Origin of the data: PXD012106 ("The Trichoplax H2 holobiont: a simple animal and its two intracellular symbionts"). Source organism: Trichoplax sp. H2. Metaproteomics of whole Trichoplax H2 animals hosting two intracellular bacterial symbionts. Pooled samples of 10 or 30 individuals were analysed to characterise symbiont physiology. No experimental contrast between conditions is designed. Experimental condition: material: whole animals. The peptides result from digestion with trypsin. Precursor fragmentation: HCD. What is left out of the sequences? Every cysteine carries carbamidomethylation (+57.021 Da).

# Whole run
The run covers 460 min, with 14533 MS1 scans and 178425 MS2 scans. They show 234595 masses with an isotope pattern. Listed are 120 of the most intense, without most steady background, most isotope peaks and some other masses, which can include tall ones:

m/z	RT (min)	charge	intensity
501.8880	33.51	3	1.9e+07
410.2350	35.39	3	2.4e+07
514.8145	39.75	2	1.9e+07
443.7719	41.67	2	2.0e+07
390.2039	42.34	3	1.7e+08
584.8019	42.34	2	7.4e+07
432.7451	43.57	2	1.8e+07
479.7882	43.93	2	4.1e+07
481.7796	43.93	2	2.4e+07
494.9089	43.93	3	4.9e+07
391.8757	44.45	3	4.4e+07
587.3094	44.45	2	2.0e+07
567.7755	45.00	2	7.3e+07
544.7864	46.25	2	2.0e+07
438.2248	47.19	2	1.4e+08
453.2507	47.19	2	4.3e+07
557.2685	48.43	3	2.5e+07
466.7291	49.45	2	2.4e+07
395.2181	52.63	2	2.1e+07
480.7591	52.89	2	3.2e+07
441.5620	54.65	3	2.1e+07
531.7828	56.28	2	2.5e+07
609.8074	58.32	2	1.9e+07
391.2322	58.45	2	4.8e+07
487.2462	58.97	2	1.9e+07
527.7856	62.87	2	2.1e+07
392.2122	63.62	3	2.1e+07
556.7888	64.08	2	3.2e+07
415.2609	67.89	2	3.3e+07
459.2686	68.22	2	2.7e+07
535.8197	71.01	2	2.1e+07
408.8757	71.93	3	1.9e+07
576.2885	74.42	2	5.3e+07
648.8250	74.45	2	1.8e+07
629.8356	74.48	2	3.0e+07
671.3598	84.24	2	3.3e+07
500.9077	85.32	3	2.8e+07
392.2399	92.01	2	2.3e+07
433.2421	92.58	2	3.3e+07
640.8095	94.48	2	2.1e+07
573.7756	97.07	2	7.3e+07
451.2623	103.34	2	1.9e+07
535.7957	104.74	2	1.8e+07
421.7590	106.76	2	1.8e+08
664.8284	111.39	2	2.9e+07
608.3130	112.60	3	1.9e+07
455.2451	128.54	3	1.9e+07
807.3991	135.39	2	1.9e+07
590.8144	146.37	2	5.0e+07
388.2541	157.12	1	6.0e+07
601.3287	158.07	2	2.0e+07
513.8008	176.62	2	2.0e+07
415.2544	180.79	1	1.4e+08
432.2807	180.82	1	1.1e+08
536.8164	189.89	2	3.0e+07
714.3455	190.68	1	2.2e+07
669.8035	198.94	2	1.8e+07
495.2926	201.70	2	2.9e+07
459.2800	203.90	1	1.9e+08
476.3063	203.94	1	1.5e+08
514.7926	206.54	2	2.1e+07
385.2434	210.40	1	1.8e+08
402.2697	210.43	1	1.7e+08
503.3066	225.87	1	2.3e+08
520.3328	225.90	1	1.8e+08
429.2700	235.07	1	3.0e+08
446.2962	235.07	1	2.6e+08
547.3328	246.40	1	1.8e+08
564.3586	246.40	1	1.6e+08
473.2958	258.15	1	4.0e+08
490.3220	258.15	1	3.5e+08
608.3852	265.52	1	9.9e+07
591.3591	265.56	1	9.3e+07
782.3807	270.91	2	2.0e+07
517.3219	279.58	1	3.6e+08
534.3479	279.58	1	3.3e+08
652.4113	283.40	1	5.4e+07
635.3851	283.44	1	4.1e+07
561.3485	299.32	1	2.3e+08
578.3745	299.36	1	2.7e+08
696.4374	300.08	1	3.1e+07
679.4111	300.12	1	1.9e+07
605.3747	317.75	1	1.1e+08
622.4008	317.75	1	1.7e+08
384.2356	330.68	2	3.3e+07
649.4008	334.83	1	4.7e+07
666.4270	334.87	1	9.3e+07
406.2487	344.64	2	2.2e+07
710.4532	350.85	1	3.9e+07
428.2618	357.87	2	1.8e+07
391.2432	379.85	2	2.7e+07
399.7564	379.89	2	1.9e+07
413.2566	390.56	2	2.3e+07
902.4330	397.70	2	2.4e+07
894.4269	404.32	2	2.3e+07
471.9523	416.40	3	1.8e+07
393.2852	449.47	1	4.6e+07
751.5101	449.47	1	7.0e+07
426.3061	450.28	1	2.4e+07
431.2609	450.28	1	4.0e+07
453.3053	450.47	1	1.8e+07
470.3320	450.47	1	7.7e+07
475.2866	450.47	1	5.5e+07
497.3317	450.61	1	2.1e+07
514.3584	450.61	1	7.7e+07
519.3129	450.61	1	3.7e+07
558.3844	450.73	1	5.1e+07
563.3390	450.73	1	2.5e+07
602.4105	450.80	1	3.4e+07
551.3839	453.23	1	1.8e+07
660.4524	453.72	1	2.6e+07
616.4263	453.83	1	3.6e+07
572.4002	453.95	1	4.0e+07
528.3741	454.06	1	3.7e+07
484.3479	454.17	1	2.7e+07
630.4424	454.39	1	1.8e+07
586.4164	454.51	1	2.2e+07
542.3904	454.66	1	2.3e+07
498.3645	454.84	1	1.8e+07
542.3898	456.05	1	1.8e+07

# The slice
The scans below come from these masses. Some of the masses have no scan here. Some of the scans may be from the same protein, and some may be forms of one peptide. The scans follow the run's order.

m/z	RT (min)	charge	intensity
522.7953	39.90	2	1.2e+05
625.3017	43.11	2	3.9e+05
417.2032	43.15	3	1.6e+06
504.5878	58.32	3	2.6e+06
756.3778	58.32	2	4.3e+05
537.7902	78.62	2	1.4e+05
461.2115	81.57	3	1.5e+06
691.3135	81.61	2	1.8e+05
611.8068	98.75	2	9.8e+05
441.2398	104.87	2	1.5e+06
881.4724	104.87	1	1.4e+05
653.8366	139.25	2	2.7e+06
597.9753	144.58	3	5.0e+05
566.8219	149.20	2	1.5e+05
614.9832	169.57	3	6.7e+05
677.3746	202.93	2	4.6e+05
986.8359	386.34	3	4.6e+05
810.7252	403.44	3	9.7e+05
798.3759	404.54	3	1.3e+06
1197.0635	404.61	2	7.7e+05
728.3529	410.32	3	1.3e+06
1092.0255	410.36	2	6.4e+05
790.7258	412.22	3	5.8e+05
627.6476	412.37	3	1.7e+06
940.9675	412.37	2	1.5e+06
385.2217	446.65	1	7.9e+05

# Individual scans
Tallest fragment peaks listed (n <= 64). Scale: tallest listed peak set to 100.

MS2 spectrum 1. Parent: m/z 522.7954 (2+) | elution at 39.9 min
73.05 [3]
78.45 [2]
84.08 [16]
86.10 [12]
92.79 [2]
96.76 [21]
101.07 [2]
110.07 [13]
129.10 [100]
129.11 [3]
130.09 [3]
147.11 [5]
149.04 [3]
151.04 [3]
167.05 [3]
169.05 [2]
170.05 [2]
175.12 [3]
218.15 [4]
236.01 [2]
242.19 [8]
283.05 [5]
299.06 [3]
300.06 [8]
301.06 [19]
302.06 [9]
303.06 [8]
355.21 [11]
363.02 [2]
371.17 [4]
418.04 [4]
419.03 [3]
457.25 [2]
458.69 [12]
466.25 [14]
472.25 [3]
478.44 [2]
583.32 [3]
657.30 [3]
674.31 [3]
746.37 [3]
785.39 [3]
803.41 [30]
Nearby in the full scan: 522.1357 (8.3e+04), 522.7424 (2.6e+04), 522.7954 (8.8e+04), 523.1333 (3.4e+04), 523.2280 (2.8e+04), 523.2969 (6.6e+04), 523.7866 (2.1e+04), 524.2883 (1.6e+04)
Proposed sequence: IKGYIDHAK [very strong]
From: Multifunctional fusion protein (TRIADDRAFT_26837, B3S075, Trichoplax adhaerens)
Fragment annotation: imm K-NH3 84.08; imm L/I 86.10; imm H 110.07; y1-H2O 129.10; y1-NH3 130.09; y1 147.11; y2 218.15; b2 242.19; y3 355.21; y8-H2O^2 457.25; y8^2 466.25; y5 583.32; y6 746.37; y7-H2O 785.39; y7 803.41

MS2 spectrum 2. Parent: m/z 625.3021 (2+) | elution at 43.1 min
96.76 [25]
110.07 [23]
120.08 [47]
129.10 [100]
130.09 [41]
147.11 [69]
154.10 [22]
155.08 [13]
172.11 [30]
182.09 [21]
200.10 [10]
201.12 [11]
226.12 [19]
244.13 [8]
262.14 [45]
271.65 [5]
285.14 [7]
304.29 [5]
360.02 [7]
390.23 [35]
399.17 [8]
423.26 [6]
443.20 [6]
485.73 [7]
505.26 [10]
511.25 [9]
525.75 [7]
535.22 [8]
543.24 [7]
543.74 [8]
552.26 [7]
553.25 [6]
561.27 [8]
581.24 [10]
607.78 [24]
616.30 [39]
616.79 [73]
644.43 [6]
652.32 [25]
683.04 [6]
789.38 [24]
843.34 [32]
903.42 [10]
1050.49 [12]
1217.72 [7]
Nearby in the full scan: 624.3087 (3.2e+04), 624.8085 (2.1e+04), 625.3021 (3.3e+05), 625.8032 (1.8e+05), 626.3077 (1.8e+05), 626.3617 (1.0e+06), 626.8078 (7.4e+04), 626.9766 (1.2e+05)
Proposed sequence: QAFNHFDKDK [very strong]
From: Alpha-actinin (TRIADDRAFT_37811, B3S0V2, Trichoplax adhaerens)
Fragment annotation: imm H 110.07; imm F 120.08; y1-H2O 129.10; y1-NH3 130.09; y1 147.11; a2 172.11; b2-H2O 182.09; b2 200.10; y2-H2O 244.13; y2 262.14; internal HF 285.14; y3 390.23; b4-H2O 443.20; b8-H2O^2 485.73; y4 505.26; y8^2 525.75; b9-H2O^2 543.24; b9-NH3^2 543.74; b9^2 552.26; y9^2 561.27; b5-NH3 581.24; prec-H2O^2 616.30; prec-NH3^2 616.79; y5 652.32; y6 789.38; b7-NH3 843.34; y7 903.42; y8 1050.49

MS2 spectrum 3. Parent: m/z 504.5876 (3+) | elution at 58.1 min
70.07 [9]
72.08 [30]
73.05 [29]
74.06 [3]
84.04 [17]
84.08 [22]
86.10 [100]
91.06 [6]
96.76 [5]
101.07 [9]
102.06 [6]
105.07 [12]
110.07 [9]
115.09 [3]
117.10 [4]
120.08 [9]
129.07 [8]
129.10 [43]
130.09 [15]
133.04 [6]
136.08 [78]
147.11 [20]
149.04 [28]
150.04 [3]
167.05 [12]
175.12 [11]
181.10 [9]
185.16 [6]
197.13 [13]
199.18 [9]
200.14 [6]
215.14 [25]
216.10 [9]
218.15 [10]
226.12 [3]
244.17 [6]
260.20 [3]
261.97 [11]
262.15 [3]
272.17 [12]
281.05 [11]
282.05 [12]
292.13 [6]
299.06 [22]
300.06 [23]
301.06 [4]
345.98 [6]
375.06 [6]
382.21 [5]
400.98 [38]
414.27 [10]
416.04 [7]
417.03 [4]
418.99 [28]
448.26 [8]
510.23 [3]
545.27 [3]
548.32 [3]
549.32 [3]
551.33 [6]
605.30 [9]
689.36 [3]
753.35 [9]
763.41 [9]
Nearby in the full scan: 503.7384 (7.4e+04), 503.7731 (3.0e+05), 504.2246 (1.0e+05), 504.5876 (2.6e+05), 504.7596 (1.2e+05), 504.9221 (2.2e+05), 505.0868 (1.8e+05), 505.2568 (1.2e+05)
Proposed sequence: EIYQSQPDHPVAK [strong]
From: Multifunctional fusion protein (TRIADDRAFT_26837, B3S075, Trichoplax adhaerens)
Fragment annotation: imm P 70.07; imm V 72.08; y1^2 74.06; imm E-H2O 84.04; imm K-NH3 84.08; imm L/I 86.10; imm Q 101.07; a1 102.06; imm H 110.07; y1-H2O 129.10; y1-NH3 130.09; imm Y 136.08; y1 147.11; y2-H2O 200.14; a2 215.14; y2 218.15; y7^2 382.21; y4 414.27; y10-NH3^2 545.27; y5 551.33; y7 763.41

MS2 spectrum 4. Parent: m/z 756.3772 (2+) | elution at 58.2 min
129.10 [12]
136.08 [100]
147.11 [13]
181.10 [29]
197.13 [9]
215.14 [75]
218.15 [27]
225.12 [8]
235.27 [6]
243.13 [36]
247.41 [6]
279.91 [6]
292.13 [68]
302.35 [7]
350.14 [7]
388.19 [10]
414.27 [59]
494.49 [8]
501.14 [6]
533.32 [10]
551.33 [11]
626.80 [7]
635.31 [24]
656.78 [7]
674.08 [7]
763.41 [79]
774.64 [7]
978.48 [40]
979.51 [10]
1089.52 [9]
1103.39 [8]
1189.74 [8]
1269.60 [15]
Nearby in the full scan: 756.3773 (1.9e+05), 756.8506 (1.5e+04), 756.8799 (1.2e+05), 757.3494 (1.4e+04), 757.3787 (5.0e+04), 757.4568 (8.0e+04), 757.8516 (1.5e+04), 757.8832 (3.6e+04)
The same neutral mass as scan 3, at another charge and at about the same time. Shared peaks include that scan's y1, y2, y4, y5 and y7.
Proposed sequence: EIYQSQPDHPVAK [very strong]
From: Multifunctional fusion protein (TRIADDRAFT_26837, B3S075, Trichoplax adhaerens)
Fragment annotation: y1-H2O 129.10; imm Y 136.08; y1 147.11; internal PV 197.13; a2 215.14; y2 218.15; b2-H2O 225.12; b2 243.13; internal YQ 292.13; b3-H2O 388.19; y4 414.27; y5 551.33; y11-NH3^2 626.80; y11^2 635.31; y7 763.41; y9 978.48; y10-NH3 1089.52; y11 1269.60

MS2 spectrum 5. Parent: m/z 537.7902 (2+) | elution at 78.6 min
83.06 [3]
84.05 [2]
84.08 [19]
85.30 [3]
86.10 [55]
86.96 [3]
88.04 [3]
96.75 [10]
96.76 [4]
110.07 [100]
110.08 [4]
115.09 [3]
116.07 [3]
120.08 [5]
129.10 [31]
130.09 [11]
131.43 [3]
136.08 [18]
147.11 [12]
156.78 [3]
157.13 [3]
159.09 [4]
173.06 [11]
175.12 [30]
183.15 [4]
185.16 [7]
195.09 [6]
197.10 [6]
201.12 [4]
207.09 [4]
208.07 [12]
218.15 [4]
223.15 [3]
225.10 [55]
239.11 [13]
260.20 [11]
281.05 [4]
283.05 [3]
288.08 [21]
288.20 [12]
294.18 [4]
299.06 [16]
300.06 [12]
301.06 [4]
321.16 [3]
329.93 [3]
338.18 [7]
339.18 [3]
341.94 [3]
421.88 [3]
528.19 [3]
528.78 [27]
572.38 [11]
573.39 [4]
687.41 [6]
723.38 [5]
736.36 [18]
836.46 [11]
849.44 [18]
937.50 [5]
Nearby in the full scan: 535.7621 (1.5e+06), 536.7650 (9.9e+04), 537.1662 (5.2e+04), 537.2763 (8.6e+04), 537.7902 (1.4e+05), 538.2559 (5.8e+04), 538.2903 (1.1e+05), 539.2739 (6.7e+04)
Proposed sequence: HTLNALSYR [strong]
From: Multifunctional fusion protein (TRIADDRAFT_26837, B3S075, Trichoplax adhaerens)
Fragment annotation: imm L/I 86.10; imm H 110.07; imm Y 136.08; y1 175.12; internal LS 201.12; b2 239.11; y2-NH3 321.16; y2 338.18; prec-H2O^2 528.78; y6 723.38; y7 836.46; y8 937.50

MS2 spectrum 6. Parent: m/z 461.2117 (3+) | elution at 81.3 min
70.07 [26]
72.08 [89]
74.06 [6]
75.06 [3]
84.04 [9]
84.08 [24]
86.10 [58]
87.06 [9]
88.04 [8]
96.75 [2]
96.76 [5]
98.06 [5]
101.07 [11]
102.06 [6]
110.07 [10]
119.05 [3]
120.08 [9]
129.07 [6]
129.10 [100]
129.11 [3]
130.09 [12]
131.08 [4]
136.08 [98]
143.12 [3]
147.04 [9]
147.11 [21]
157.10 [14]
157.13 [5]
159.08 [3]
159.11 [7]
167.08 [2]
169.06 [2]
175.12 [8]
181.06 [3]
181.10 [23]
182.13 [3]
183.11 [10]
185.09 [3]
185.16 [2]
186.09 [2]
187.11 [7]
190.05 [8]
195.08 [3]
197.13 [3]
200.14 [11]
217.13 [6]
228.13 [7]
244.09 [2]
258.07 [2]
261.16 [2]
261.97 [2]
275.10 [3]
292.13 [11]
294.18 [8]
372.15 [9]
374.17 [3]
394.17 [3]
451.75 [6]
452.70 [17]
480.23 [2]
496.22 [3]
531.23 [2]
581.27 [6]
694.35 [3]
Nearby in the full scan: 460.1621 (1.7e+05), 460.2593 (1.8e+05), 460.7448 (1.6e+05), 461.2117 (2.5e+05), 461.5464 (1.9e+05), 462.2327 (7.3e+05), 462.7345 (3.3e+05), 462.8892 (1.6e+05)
Proposed sequence: YQVSPFEHSCK [very strong]
From: Multifunctional fusion protein (TRIADDRAFT_26837, B3S075, Trichoplax adhaerens)
Fragment annotation: imm P 70.07; imm V 72.08; y1^2 74.06; imm E-H2O 84.04; imm K-NH3 84.08; imm Q 101.07; imm E 102.06; imm H 110.07; imm F 120.08; y1-H2O 129.10; y1-NH3 130.09; imm Y 136.08; y1 147.11; internal SP-CO 157.10; internal VS-CO 159.11; internal SP-H2O 167.08; internal SP 185.09; internal VS 187.11; internal QV-CO 200.14; internal QV 228.13; b2-NH3 275.10; b2 292.13; b3-NH3 374.17; y3 394.17; y7^2 452.70; y8^2 496.22; y4 531.23

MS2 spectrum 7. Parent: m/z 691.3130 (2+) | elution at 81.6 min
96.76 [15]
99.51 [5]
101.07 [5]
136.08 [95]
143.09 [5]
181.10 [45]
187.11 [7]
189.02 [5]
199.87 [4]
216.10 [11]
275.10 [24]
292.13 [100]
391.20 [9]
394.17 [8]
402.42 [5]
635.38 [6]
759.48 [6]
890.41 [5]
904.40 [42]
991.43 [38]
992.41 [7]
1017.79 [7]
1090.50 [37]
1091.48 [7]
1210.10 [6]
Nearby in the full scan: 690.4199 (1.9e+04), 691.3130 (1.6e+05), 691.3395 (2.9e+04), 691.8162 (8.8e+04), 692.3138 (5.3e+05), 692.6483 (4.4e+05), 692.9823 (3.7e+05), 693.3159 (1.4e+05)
Proposed sequence: YQVSPFEHSCK [strong]
From: Multifunctional fusion protein (TRIADDRAFT_26837, B3S075, Trichoplax adhaerens)
Fragment annotation: imm Q 101.07; imm Y 136.08; internal VS 187.11; b2-NH3 275.10; b2 292.13; b3 391.20; y3 394.17; y7 904.40; y8 991.43; y9 1090.50

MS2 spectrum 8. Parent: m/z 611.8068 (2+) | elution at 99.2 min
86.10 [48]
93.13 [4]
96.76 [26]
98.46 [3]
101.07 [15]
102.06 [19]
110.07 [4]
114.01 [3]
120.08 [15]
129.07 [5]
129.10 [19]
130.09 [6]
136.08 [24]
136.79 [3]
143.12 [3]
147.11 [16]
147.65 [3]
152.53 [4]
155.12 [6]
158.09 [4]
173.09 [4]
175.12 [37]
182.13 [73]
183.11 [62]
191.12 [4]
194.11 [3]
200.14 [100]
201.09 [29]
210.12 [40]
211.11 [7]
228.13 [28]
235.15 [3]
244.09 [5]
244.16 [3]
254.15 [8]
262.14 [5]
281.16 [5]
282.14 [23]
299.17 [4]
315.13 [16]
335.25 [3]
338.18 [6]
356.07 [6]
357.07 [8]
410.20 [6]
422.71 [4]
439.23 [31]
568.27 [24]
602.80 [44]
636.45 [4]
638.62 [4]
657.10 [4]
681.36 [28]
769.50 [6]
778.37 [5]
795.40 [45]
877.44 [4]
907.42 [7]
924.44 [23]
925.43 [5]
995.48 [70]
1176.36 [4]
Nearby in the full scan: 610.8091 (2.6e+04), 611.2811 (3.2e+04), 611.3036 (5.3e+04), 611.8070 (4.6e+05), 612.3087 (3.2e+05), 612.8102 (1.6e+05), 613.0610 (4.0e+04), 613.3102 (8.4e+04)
Proposed sequence: QVAENLETYR [very strong]
From: Multifunctional fusion protein (TRIADDRAFT_26837, B3S075, Trichoplax adhaerens)
Fragment annotation: imm L/I 86.10; a1 101.07; imm E 102.06; imm Y 136.08; y1-NH3 158.09; internal AE-CO 173.09; y1 175.12; a2 200.14; internal AE 201.09; b2-H2O 210.12; b2-NH3 211.11; b2 228.13; internal EN 244.09; b3-H2O 281.16; b3-NH3 282.14; b3 299.17; internal AEN 315.13; y2 338.18; b4-H2O 410.20; y3 439.23; y4 568.27; prec-H2O^2 602.80; y5 681.36; y6-NH3 778.37; y6 795.40; y7-NH3 907.42; y7 924.44; y8 995.48

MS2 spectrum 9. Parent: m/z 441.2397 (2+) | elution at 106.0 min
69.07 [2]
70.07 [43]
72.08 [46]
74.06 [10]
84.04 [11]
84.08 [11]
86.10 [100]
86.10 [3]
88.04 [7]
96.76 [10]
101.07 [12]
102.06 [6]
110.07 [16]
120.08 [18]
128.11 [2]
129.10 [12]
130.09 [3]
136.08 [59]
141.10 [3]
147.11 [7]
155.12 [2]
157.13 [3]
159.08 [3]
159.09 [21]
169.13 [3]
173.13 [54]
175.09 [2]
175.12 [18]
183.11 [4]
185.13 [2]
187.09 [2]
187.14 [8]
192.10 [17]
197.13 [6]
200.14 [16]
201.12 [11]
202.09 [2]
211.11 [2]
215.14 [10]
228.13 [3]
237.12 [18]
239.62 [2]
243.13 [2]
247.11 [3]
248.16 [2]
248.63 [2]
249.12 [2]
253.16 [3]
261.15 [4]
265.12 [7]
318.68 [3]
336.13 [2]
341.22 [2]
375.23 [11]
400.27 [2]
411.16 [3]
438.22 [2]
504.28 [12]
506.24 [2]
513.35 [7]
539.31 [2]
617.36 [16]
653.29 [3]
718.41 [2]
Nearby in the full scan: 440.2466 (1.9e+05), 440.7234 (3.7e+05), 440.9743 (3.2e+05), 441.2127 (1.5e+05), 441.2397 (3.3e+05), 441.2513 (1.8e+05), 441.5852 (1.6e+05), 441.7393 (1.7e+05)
Proposed sequence: YTIESIR [strong]
From: Alpha-actinin (TRIADDRAFT_37811, B3S0V2, Trichoplax adhaerens)
Fragment annotation: imm T 74.06; imm E-H2O 84.04; imm L/I 86.10; imm E 102.06; imm Y 136.08; y1 175.12; a2 237.12; b2-H2O 247.11; b2 265.12; y3 375.23; y4 504.28; y5 617.36; y6 718.41

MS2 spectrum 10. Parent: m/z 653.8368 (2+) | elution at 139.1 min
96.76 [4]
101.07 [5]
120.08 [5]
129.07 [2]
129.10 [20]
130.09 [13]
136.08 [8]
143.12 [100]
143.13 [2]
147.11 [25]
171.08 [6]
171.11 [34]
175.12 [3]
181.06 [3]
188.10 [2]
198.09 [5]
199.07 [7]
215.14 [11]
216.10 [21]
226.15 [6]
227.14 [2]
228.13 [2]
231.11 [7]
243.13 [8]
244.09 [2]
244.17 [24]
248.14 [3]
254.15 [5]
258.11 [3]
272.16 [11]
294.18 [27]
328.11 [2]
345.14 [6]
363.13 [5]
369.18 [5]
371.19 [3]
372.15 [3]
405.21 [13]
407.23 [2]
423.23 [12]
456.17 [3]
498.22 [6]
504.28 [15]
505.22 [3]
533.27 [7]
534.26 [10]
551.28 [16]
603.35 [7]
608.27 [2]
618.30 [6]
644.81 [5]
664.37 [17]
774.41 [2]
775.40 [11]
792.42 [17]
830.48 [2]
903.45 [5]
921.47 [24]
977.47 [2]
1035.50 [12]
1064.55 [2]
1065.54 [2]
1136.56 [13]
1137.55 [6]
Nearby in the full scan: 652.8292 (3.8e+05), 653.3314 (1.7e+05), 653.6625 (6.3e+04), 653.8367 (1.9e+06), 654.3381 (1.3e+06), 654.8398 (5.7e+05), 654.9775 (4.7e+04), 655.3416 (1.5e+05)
Proposed sequence: GITNEQLQEFK [very strong]
From: Alpha-actinin (TRIADDRAFT_37811, B3S0V2, Trichoplax adhaerens)
Fragment annotation: imm Q 101.07; imm F 120.08; y1-H2O 129.10; y1-NH3 130.09; a2 143.12; y1 147.11; b2 171.11; internal TN-CO 188.10; internal TN-H2O 198.09; internal IT 215.14; internal TN 216.10; internal NE 244.09; a3 244.17; b3-H2O 254.15; internal EQ 258.11; b3 272.16; y2 294.18; internal TNE 345.14; b4-NH3 369.18; internal EQL 371.19; internal NEQ 372.15; y3-H2O 405.21; y3 423.23; b5-NH3 498.22; y4-H2O 533.27; y4-NH3 534.26; y4 551.28; y5 664.37; y6-H2O 774.41; y6-NH3 775.40; y6 792.42; y7-H2O 903.45; y7 921.47; y8 1035.50; y9 1136.56

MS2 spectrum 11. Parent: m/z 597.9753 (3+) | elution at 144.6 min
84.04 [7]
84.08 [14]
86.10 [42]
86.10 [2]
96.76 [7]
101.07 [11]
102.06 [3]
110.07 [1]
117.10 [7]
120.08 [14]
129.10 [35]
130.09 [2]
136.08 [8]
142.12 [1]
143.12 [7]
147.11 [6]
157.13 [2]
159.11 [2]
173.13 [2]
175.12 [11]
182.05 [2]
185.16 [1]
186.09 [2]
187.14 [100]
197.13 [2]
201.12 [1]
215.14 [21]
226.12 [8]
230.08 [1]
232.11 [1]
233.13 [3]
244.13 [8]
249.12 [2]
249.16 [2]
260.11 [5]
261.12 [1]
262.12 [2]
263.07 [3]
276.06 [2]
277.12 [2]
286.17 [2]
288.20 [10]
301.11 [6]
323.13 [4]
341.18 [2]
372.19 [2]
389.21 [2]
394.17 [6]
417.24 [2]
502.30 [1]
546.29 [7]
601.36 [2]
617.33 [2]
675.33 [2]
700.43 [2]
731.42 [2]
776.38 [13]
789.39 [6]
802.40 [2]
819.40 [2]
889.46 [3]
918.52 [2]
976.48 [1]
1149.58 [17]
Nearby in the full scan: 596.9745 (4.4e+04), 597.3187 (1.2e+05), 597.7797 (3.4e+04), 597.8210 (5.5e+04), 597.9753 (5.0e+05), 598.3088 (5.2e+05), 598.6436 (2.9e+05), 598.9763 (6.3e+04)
Proposed sequence: TLANDKPYITEEELR [very strong]
From: Alpha-actinin (TRIADDRAFT_37811, B3S0V2, Trichoplax adhaerens)
Fragment annotation: imm E-H2O 84.04; imm K-NH3 84.08; imm L/I 86.10; imm E 102.06; imm Y 136.08; y1 175.12; internal AN 186.09; a2 187.14; b2-H2O 197.13; b2 215.14; internal ND 230.08; internal PY-CO 233.13; internal DK 244.13; internal PY 261.12; b3 286.17; y2 288.20; internal AND 301.11; internal DKP 341.18; y3 417.24; y4 546.29; y5 675.33; y6 776.38; y13^2 789.39; y7 889.46; y9 1149.58

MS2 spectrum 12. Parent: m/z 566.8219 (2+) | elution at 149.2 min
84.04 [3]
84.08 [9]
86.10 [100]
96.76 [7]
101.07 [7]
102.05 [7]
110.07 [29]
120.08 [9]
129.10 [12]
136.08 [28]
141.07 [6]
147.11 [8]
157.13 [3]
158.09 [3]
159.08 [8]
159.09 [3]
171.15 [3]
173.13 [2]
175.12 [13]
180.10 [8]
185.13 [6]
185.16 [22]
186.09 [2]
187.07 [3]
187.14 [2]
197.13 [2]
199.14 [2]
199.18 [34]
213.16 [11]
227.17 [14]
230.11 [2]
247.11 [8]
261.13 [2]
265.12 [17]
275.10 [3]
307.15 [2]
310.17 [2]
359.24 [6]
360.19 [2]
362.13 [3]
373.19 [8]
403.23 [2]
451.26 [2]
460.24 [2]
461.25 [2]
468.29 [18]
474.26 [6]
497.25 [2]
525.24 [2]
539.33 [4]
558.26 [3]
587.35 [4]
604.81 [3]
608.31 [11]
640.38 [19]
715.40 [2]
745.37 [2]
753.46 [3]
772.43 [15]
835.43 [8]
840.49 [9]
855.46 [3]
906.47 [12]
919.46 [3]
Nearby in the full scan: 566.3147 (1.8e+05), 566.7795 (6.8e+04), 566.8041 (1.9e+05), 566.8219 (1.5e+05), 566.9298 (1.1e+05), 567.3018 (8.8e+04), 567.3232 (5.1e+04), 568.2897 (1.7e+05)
Proposed sequence: ILASTMLGQAK [strong]
From: Multifunctional fusion protein (TRIADDRAFT_26837, B3S075, Trichoplax adhaerens)
Fragment annotation: imm Q-NH3 84.04; imm K-NH3 84.08; imm L/I 86.10; imm Q 101.07; y1-H2O 129.10; y1 147.11; a2 199.18; b2 227.17; y4 403.23; y8 835.43; y9 906.47
Apparently also in the isolation window: VLM[+15.9949]GQIDLAR (2+), giving y1 175.12; b2 213.16; y3 359.24; b3 360.19; y4 474.26; y5 587.35; y6 715.40; y7 772.43; y8 919.46

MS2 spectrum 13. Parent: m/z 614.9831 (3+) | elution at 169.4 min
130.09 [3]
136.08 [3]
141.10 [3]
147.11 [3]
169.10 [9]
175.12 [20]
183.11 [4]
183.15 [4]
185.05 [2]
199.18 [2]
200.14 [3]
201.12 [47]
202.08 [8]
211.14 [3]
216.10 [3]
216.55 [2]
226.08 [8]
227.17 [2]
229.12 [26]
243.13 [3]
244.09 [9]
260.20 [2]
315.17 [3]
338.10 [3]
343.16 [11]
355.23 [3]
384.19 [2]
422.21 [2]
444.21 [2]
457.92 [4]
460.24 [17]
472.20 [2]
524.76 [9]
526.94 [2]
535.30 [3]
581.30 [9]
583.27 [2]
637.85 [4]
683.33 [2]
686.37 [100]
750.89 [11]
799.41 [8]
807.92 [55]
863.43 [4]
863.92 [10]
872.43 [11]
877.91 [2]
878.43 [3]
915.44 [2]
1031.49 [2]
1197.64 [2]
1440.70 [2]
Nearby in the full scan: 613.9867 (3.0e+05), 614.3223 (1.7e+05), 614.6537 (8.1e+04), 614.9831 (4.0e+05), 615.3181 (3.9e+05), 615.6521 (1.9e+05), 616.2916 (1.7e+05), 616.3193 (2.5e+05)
Proposed sequence: VENEPILEFRPGSAER [very strong]
From: Multifunctional fusion protein (TRIADDRAFT_26837, B3S075, Trichoplax adhaerens)
Fragment annotation: y1 175.12; internal PI-CO 183.15; internal IL-CO 199.18; a2 201.12; internal PI 211.14; internal GSA 216.10; internal EN-H2O 226.08; internal IL 227.17; b2 229.12; internal LE 243.13; internal EN 244.09; a3 315.17; b3 343.16; a4 444.21; y8^2 460.24; b4 472.20; y9^2 524.76; y10^2 581.30; y11^2 637.85; y12^2 686.37; y13^2 750.89; y14-NH3^2 799.41; y14^2 807.92; y15-H2O^2 863.43; y15-NH3^2 863.92; y15^2 872.43; y9-NH3 1031.49

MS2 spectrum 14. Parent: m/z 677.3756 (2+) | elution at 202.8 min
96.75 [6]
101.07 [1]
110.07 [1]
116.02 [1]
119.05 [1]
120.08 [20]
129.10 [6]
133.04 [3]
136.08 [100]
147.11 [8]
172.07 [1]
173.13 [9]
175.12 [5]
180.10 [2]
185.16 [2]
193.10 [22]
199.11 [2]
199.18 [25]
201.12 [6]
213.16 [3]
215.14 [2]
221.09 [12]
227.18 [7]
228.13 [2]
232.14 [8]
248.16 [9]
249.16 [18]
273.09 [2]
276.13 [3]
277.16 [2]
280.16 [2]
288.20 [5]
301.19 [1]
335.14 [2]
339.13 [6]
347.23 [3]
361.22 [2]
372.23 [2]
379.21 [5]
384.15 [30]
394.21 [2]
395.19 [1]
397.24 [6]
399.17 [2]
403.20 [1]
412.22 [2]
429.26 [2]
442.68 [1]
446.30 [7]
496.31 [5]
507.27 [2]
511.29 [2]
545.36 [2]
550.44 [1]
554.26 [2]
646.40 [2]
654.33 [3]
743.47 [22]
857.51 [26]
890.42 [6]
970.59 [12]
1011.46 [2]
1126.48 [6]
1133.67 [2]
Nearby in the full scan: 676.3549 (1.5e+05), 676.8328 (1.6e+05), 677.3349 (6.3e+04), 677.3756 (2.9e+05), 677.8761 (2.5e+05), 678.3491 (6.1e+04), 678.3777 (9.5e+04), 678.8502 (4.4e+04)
Proposed sequence: GYYINPTVVVTK [very strong]
From: Multifunctional fusion protein (TRIADDRAFT_26837, B3S075, Trichoplax adhaerens)
Fragment annotation: y1-H2O 129.10; imm Y 136.08; y1 147.11; internal TV-CO 173.13; a2 193.10; internal PT 199.11; internal TV 201.12; b2 221.09; internal IN 228.13; y2 248.16; internal YI-CO 249.16; internal YI 277.16; y3 347.23; y7^2 372.23; b3 384.15; internal PTVV 397.24; y8^2 429.26; y4 446.30; internal PTVVV 496.31; y5 545.36; internal YYIN 554.26; y6 646.40; y7 743.47; y8 857.51; y9 970.59
Apparently also in the isolation window: LLDNDQFQFGR (2+), giving y1 175.12; b2 227.18; y2 232.14; y3 379.21; y4 507.27; y5 654.33; y8 1011.46

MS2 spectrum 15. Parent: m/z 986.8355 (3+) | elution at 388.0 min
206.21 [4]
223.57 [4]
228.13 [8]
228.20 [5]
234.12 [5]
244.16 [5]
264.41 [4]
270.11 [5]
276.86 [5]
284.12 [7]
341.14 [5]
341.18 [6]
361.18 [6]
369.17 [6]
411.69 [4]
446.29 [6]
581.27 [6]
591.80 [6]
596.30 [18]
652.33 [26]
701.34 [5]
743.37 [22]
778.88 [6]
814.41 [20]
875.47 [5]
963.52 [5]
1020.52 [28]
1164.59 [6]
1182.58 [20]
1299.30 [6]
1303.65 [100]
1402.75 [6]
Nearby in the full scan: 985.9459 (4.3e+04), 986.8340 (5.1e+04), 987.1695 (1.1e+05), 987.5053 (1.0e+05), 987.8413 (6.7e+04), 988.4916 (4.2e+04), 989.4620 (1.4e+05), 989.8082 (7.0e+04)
Proposed sequence: ILQECGLPDGVINFVPADGPTFGDTVVK [strong]
From: Multifunctional fusion protein (TRIADDRAFT_26837, B3S075, Trichoplax adhaerens)
Fragment annotation: internal IN 228.13; internal PDG 270.11; internal PAD 284.12; internal PADG 341.14; internal NFV 361.18; internal PDGV 369.17; y4 446.29; internal PDGVIN 596.30; y13^2 652.33; b6 701.34; b7 814.41; y9 963.52; y10 1020.52; b11-H2O 1164.59; b11 1182.58; y13 1303.65; y14 1402.75

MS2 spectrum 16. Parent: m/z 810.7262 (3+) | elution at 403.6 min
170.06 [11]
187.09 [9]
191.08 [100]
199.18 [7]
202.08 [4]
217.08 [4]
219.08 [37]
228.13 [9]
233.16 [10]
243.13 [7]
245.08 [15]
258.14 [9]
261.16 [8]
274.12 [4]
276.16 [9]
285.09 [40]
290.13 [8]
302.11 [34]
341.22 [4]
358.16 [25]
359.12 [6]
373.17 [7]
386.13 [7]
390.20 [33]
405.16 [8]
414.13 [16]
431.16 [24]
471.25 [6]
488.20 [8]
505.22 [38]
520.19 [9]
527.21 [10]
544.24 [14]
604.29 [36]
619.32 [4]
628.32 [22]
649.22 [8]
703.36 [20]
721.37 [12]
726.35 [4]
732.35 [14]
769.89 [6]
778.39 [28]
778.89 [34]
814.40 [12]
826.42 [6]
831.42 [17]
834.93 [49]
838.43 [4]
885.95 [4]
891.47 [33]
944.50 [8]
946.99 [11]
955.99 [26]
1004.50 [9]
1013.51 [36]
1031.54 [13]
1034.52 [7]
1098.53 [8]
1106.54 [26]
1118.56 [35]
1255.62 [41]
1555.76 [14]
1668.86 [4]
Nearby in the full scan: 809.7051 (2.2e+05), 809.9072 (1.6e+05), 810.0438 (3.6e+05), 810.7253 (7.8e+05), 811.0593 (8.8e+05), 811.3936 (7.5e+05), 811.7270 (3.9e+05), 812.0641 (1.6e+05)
Proposed sequence: SMWDELINSVHSSIQVVDNEK [very strong]
From: Alpha-actinin (TRIADDRAFT_37811, B3S0V2, Trichoplax adhaerens)
Fragment annotation: y3-NH3^2 187.09; a2 191.08; internal DE-CO 217.08; b2 219.08; internal IN 228.13; internal EL 243.13; internal DE 245.08; y2-H2O 258.14; internal WD-CO 274.12; y2 276.16; internal WD 302.11; internal LIN 341.22; internal DEL 358.16; internal DNE 359.12; y3-NH3 373.17; y3 390.20; b3 405.16; internal WDE 431.16; internal DELI 471.25; y4-NH3 488.20; y4 505.22; b4 520.19; internal WDEL 544.24; y5 604.29; y11-H2O^2 619.32; y11^2 628.32; b5 649.22; y6 703.36; y13^2 721.37; y14^2 778.39; y14^2+i 778.89; y7-NH3 814.40; y15-NH3^2 826.42; y7 831.42; y15^2 834.93; y16^2 891.47; y8 944.50; y17-H2O^2 946.99; y17^2 955.99; y18-H2O^2 1004.50; y18^2 1013.51; y9 1031.54; y19^2 1106.54; y10 1118.56; y11 1255.62; y14 1555.76; y15 1668.86

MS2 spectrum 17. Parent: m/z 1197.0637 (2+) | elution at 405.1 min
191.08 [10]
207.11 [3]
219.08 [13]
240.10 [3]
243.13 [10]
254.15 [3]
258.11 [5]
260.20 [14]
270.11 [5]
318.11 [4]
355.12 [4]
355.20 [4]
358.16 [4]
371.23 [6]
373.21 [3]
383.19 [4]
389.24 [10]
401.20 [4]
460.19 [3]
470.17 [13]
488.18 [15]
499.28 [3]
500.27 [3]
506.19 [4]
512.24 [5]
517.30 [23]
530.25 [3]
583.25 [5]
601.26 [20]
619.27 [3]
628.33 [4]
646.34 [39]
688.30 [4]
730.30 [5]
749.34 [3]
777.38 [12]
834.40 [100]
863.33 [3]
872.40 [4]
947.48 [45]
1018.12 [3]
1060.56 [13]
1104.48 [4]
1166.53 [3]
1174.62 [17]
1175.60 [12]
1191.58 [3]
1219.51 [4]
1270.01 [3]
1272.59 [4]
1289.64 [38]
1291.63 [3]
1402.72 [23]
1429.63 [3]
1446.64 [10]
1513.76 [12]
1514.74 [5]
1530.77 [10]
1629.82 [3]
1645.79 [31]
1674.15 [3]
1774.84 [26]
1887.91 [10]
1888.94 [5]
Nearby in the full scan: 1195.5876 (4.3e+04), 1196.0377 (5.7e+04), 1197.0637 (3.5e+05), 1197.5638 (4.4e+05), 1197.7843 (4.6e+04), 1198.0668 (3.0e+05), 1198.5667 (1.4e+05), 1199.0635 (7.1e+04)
Proposed sequence: SMEGTLEDQLDNLLGMEQEIK [very strong]
From: Alpha-actinin (TRIADDRAFT_37811, B3S0V2, Trichoplax adhaerens)
Fragment annotation: a2 191.08; b2 219.08; internal EQ-H2O 240.10; internal LE 243.13; internal EQ 258.11; y2 260.20; internal MEG 318.11; internal LED 358.16; y3-H2O 371.23; y3 389.24; internal EGTL 401.20; b5-H2O 488.18; y4-H2O 499.28; y4-NH3 500.27; b5 506.19; y4 517.30; b6-H2O 601.26; b6 619.27; y5-H2O 628.33; y5 646.34; b7-H2O 730.30; y6 777.38; y7 834.40; b8 863.33; y8 947.48; y9 1060.56; b10 1104.48; y10 1174.62; b11 1219.51; y11 1289.64; y12 1402.72; b13-NH3 1429.63; b13 1446.64; y13-NH3 1513.76; y13 1530.77; y14 1645.79; y15 1774.84; y16 1887.91

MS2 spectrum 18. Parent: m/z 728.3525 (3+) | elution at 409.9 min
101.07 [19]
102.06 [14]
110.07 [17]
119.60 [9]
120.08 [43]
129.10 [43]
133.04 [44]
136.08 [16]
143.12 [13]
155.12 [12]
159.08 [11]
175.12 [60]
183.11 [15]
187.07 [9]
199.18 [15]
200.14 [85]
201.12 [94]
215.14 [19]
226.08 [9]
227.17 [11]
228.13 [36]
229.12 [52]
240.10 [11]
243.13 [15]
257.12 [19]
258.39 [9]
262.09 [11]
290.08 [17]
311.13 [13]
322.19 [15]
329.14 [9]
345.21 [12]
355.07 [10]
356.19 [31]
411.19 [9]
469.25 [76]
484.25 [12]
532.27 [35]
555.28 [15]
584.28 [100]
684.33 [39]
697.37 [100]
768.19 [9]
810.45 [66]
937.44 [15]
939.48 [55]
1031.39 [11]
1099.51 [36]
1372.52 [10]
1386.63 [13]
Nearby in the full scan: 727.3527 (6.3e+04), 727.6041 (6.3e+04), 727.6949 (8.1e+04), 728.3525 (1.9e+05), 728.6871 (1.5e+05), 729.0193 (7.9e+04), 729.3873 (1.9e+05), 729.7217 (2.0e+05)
Proposed sequence: NIQQAEIDATCELIDFFR [very strong]
From: Multifunctional fusion protein (TRIADDRAFT_26837, B3S075, Trichoplax adhaerens)
Fragment annotation: imm Q 101.07; imm E 102.06; imm F 120.08; imm C(cam) 133.04; internal DA-CO 159.08; y1 175.12; internal DA 187.07; internal LI-CO 199.18; a2 200.14; internal ID-CO 201.12; internal EI-CO 215.14; internal LI 227.17; b2 228.13; internal ID 229.12; internal EI 243.13; internal QQ 257.12; internal TC 262.09; internal CE 290.08; internal QAE-H2O 311.13; y2 322.19; internal QAE 329.14; b3 356.19; y3 469.25; b4 484.25; b5 555.28; y4 584.28; b6 684.33; y5 697.37; y6 810.45; y7 939.48; y8 1099.51; y11 1386.63

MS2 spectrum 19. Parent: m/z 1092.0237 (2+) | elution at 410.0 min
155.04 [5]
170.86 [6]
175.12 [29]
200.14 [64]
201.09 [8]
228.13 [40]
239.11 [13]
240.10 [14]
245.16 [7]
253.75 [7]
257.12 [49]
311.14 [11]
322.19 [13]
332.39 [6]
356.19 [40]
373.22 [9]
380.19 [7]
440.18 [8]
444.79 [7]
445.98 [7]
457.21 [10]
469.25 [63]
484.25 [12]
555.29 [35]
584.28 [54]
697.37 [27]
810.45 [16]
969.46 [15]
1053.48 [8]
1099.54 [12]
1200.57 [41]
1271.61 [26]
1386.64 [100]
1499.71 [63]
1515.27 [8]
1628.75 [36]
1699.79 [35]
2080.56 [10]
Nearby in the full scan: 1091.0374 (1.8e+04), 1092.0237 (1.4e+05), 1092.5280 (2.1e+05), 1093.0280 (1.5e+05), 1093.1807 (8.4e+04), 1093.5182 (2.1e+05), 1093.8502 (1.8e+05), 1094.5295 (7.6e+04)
The same neutral mass as scan 18, in a different charge state and at about the same time. The peaks in common include scan 18's y1, y2, y3, y4, y5, y6, y8 and y11.
Proposed sequence: NIQQAEIDATCELIDFFR [very strong]
From: Multifunctional fusion protein (TRIADDRAFT_26837, B3S075, Trichoplax adhaerens)
Fragment annotation: y1 175.12; a2 200.14; internal AE 201.09; b2 228.13; internal QQ 257.12; y2 322.19; b3 356.19; internal QQAE 457.21; y3 469.25; b4 484.25; b5 555.29; y4 584.28; y5 697.37; y6 810.45; y16-H2O^2 969.46; y8 1099.54; y9 1200.57; y10 1271.61; y11 1386.64; y12 1499.71; y13 1628.75; y14 1699.79

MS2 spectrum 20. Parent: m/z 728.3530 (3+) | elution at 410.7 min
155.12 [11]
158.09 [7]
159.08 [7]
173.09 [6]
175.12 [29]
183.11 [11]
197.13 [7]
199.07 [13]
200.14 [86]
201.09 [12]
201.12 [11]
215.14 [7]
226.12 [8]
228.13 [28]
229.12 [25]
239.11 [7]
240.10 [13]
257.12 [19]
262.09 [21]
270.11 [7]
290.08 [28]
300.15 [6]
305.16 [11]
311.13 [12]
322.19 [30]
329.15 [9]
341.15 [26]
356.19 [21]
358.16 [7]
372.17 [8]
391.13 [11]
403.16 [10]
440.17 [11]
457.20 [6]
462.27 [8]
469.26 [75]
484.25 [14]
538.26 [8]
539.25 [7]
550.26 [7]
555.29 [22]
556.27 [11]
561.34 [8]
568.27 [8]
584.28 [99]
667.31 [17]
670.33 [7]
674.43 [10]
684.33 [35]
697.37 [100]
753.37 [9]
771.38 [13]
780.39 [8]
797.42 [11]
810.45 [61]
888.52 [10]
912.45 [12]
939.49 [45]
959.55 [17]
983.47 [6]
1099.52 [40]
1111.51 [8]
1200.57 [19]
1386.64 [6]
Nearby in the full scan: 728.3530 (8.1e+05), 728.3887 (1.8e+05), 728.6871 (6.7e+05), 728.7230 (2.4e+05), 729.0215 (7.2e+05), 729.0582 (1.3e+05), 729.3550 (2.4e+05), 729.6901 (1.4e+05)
The same precursor as scan 18. Recurring here: that scan's y2, y3, y4, y5, y6, y7, y8 and y11.
Proposed sequence: NIQQAEIDATCELIDFFR [very strong]
From: Multifunctional fusion protein (TRIADDRAFT_26837, B3S075, Trichoplax adhaerens)
Fragment annotation: y1-NH3 158.09; internal AT 173.09; y1 175.12; a2 200.14; internal AE 201.09; internal ID-CO 201.12; b2 228.13; internal ID 229.12; internal QQ 257.12; internal TC 262.09; internal CE 290.08; internal IDA 300.15; y2-NH3 305.16; internal QAE-H2O 311.13; y2 322.19; internal QAE 329.15; b3 356.19; internal EID 358.16; internal TCE 391.13; internal CEL 403.16; internal QQAE 457.20; y3 469.26; b4 484.25; b5-NH3 538.26; y8^2 550.26; b5 555.29; y4 584.28; b6-NH3 667.31; b6 684.33; y5 697.37; b7-NH3 780.39; b7 797.42; y6 810.45; b8 912.45; y7 939.49; b9 983.47; y8 1099.52; y9 1200.57; y11 1386.64
Apparently also in the isolation window: FSHLGQTPQDIADVIVALMK (3+), giving b3 372.17; y4 462.27; y5 561.34; b6 670.33; y6 674.43; b7 771.38; y8 888.52; y9 959.55

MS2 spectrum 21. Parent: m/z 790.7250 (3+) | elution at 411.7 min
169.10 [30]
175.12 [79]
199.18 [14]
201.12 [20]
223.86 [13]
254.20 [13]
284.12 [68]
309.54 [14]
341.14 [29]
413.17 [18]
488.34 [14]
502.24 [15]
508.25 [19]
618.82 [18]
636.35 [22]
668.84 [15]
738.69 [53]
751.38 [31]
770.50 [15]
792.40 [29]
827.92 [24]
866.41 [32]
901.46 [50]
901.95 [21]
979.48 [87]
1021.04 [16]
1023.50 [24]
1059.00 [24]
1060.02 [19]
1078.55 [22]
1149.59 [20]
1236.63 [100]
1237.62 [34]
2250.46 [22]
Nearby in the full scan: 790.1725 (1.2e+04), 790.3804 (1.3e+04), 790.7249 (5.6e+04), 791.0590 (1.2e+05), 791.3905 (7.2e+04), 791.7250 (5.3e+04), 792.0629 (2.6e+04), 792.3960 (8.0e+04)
Proposed sequence: VGPADEFATFVSAVIDDKAFDR [very strong]
From: Multifunctional fusion protein (TRIADDRAFT_26837, B3S075, Trichoplax adhaerens)
Fragment annotation: internal PA 169.10; y1 175.12; internal PAD 284.12; internal GPAD 341.14; internal PADE 413.17; y4 508.25; y11^2 618.82; y5 636.35; y20^3 738.69; y6 751.38; y14^2 792.40; y15^2 827.92; y7 866.41; y16^2 901.46; y8 979.48; y18^2 1023.50; y19^2 1059.00; y9 1078.55; y10 1149.59; y11 1236.63

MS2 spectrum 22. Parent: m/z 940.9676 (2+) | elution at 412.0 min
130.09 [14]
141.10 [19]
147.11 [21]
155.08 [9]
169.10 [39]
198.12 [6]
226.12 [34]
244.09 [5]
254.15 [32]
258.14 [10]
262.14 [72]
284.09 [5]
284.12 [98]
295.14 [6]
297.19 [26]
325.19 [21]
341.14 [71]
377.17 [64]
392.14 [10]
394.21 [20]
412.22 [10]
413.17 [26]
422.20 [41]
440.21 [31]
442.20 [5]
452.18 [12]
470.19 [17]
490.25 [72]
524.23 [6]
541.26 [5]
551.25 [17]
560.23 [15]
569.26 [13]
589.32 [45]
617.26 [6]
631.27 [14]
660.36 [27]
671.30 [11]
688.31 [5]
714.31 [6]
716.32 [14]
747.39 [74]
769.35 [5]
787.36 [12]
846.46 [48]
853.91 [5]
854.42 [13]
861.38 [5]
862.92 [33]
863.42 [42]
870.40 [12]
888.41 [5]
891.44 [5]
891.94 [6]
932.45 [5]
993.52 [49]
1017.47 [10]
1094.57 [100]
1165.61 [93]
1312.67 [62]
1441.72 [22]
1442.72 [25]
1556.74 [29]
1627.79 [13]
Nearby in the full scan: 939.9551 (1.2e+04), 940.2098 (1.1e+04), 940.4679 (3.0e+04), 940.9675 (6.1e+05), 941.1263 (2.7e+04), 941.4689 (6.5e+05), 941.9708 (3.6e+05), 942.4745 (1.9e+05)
Relative to scan 21, the neutral mass is about 489.23 Da lighter. Moved by the same mass: scan 21's y5 to 147.11 (y1 here), y6 to 262.14 (y2 here), y7 to 377.17 (y3 here), y8 to 490.25 (y4 here), y9 to 589.32 (y5 here).
Proposed sequence: VGPADEFATFVSAVIDDK [very strong]
From: Multifunctional fusion protein (TRIADDRAFT_26837, B3S075, Trichoplax adhaerens)
Fragment annotation: y1-NH3 130.09; internal PA-CO 141.10; y1 147.11; internal GP 155.08; internal PA 169.10; internal GPA 226.12; b3 254.15; internal VSA 258.14; y2 262.14; internal PAD 284.12; a4 297.19; b4 325.19; internal GPAD 341.14; y3 377.17; internal DEF 392.14; a5 412.22; internal PADE 413.17; b5-H2O 422.20; b5 440.21; y4 490.25; a6 541.26; b6-H2O 551.25; internal PADEF 560.23; b6 569.26; y5 589.32; internal PADEFA 631.27; y6 660.36; b7 716.32; y7 747.39; b8-H2O 769.35; b8 787.36; y8 846.46; y16-H2O^2 853.91; y16-NH3^2 854.42; y16^2 862.92; y16^2+i 863.42; b9-H2O 870.40; b9 888.41; y17^2 891.44; y17^2+i 891.94; prec-NH3^2 932.45; y9 993.52; b10-H2O 1017.47; y10 1094.57; y11 1165.61; y12 1312.67; y13 1441.72; y13+i 1442.72; y14 1556.74; y15 1627.79

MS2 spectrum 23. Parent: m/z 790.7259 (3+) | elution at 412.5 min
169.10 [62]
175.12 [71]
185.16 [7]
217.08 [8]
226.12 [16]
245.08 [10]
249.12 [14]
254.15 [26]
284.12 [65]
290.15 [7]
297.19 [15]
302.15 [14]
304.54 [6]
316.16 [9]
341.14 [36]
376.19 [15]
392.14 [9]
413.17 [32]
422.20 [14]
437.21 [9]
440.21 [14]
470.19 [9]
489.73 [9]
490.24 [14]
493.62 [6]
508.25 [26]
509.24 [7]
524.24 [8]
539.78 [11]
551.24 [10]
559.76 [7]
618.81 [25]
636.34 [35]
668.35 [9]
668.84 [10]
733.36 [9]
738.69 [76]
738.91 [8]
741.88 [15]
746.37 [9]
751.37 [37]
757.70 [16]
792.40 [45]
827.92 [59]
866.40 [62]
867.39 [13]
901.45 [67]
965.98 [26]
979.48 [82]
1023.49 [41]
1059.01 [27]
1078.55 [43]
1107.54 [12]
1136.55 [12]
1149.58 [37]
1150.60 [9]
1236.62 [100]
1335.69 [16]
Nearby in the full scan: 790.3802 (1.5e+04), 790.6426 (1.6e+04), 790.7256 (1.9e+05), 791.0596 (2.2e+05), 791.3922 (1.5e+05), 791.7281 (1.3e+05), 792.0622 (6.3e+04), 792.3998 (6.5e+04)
Same precursor as scan 21. Shared peaks include scan 21's y11, y11^2, y14^2, y15^2, y16^2, y18^2, y19^2 and y20^3.
Proposed sequence: VGPADEFATFVSAVIDDKAFDR [very strong]
From: Multifunctional fusion protein (TRIADDRAFT_26837, B3S075, Trichoplax adhaerens)
Fragment annotation: internal PA 169.10; y1 175.12; internal DE-CO 217.08; internal GPA 226.12; internal DE 245.08; internal TF 249.12; b3 254.15; internal PAD 284.12; y2 290.15; internal GPAD 341.14; y6^2 376.19; internal DEF 392.14; internal PADE 413.17; b5-H2O 422.20; y3 437.21; b5 440.21; y8^2 490.24; y4 508.25; y9^2 539.78; b6-H2O 551.24; y11^2 618.81; y5 636.34; y12^2 668.35; y12^2+i 668.84; y6-H2O 733.36; y20^3 738.69; y13^2 741.88; y6 751.37; y21^3 757.70; y14^2 792.40; y15^2 827.92; y7 866.40; y16^2 901.45; y17^2 965.98; y8 979.48; y18^2 1023.49; y19^2 1059.01; y9 1078.55; y20^2 1107.54; y10 1149.58; y11 1236.62; y12 1335.69

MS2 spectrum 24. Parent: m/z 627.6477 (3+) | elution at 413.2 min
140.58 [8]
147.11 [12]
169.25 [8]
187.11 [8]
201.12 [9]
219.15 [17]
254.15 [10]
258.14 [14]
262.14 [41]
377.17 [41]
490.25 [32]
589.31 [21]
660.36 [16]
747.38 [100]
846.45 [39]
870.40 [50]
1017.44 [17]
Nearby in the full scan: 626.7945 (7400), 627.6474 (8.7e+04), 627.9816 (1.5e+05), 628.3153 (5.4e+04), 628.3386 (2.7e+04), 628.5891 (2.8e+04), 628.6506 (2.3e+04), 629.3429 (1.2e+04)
Same neutral mass as scan 22, in a different charge state. Shared peaks include that scan's y1, y2, y3, y4, y5, y6, y7 and y8.
Proposed sequence: VGPADEFATFVSAVIDDK [very strong]
From: Multifunctional fusion protein (TRIADDRAFT_26837, B3S075, Trichoplax adhaerens)
Fragment annotation: y1 147.11; internal VS 187.11; b3 254.15; internal VSA 258.14; y2 262.14; y3 377.17; y4 490.25; y5 589.31; y6 660.36; y7 747.38; y8 846.45; b9-H2O 870.40

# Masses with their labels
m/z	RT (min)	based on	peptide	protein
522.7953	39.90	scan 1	IKGYIDHAK	Multifunctional fusion protein (B3S075)
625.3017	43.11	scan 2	QAFNHFDKDK	Alpha-actinin (B3S0V2)
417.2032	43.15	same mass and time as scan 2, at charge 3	QAFNHFDKDK	Alpha-actinin (B3S0V2)
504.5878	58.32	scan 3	EIYQSQPDHPVAK	Multifunctional fusion protein (B3S075)
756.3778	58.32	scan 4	EIYQSQPDHPVAK	Multifunctional fusion protein (B3S075)
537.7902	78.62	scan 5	HTLNALSYR	Multifunctional fusion protein (B3S075)
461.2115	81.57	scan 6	YQVSPFEHSCK	Multifunctional fusion protein (B3S075)
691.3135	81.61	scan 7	YQVSPFEHSCK	Multifunctional fusion protein (B3S075)
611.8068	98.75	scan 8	QVAENLETYR	Multifunctional fusion protein (B3S075)
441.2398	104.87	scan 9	YTIESIR	Alpha-actinin (B3S0V2)
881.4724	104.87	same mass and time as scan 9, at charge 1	YTIESIR	Alpha-actinin (B3S0V2)
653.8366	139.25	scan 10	GITNEQLQEFK	Alpha-actinin (B3S0V2)
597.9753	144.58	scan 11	TLANDKPYITEEELR	Alpha-actinin (B3S0V2)
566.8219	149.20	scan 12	ILASTMLGQAK	Multifunctional fusion protein (B3S075)
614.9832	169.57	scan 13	VENEPILEFRPGSAER	Multifunctional fusion protein (B3S075)
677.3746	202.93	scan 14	GYYINPTVVVTK	Multifunctional fusion protein (B3S075)
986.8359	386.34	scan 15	ILQECGLPDGVINFVPADGPTFGDTVVK	Multifunctional fusion protein (B3S075)
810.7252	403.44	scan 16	SMWDELINSVHSSIQVVDNEK	Alpha-actinin (B3S0V2)
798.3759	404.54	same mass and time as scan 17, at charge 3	SMEGTLEDQLDNLLGMEQEIK	Alpha-actinin (B3S0V2)
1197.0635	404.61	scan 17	SMEGTLEDQLDNLLGMEQEIK	Alpha-actinin (B3S0V2)
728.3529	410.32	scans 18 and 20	NIQQAEIDATCELIDFFR	Multifunctional fusion protein (B3S075)
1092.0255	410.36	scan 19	NIQQAEIDATCELIDFFR	Multifunctional fusion protein (B3S075)
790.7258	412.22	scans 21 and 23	VGPADEFATFVSAVIDDKAFDR	Multifunctional fusion protein (B3S075)
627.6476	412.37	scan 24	VGPADEFATFVSAVIDDK	Multifunctional fusion protein (B3S075)
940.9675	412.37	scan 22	VGPADEFATFVSAVIDDK	Multifunctional fusion protein (B3S075)
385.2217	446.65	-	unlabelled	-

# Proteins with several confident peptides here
- Scans 1, 3, 4, 5, 6, 7, 8, 12, 13, 14, 15, 18, 19, 20, 21, 22, 23 and 24: 12 peptides of Multifunctional fusion protein (TRIADDRAFT_26837, B3S075, Trichoplax adhaerens). These scans cover residues 2-17, 50-60, 113-141, 149-170, 220-247, 269-278, 349-379 and 397-408 of its 535 residues.
- Scans 2, 9, 10, 11, 16 and 17: 6 peptides of Alpha-actinin (TRIADDRAFT_37811, B3S0V2, Trichoplax adhaerens). These scans cover residues 648-668, 697-724, 731-751 and 823-837 of its 880 residues.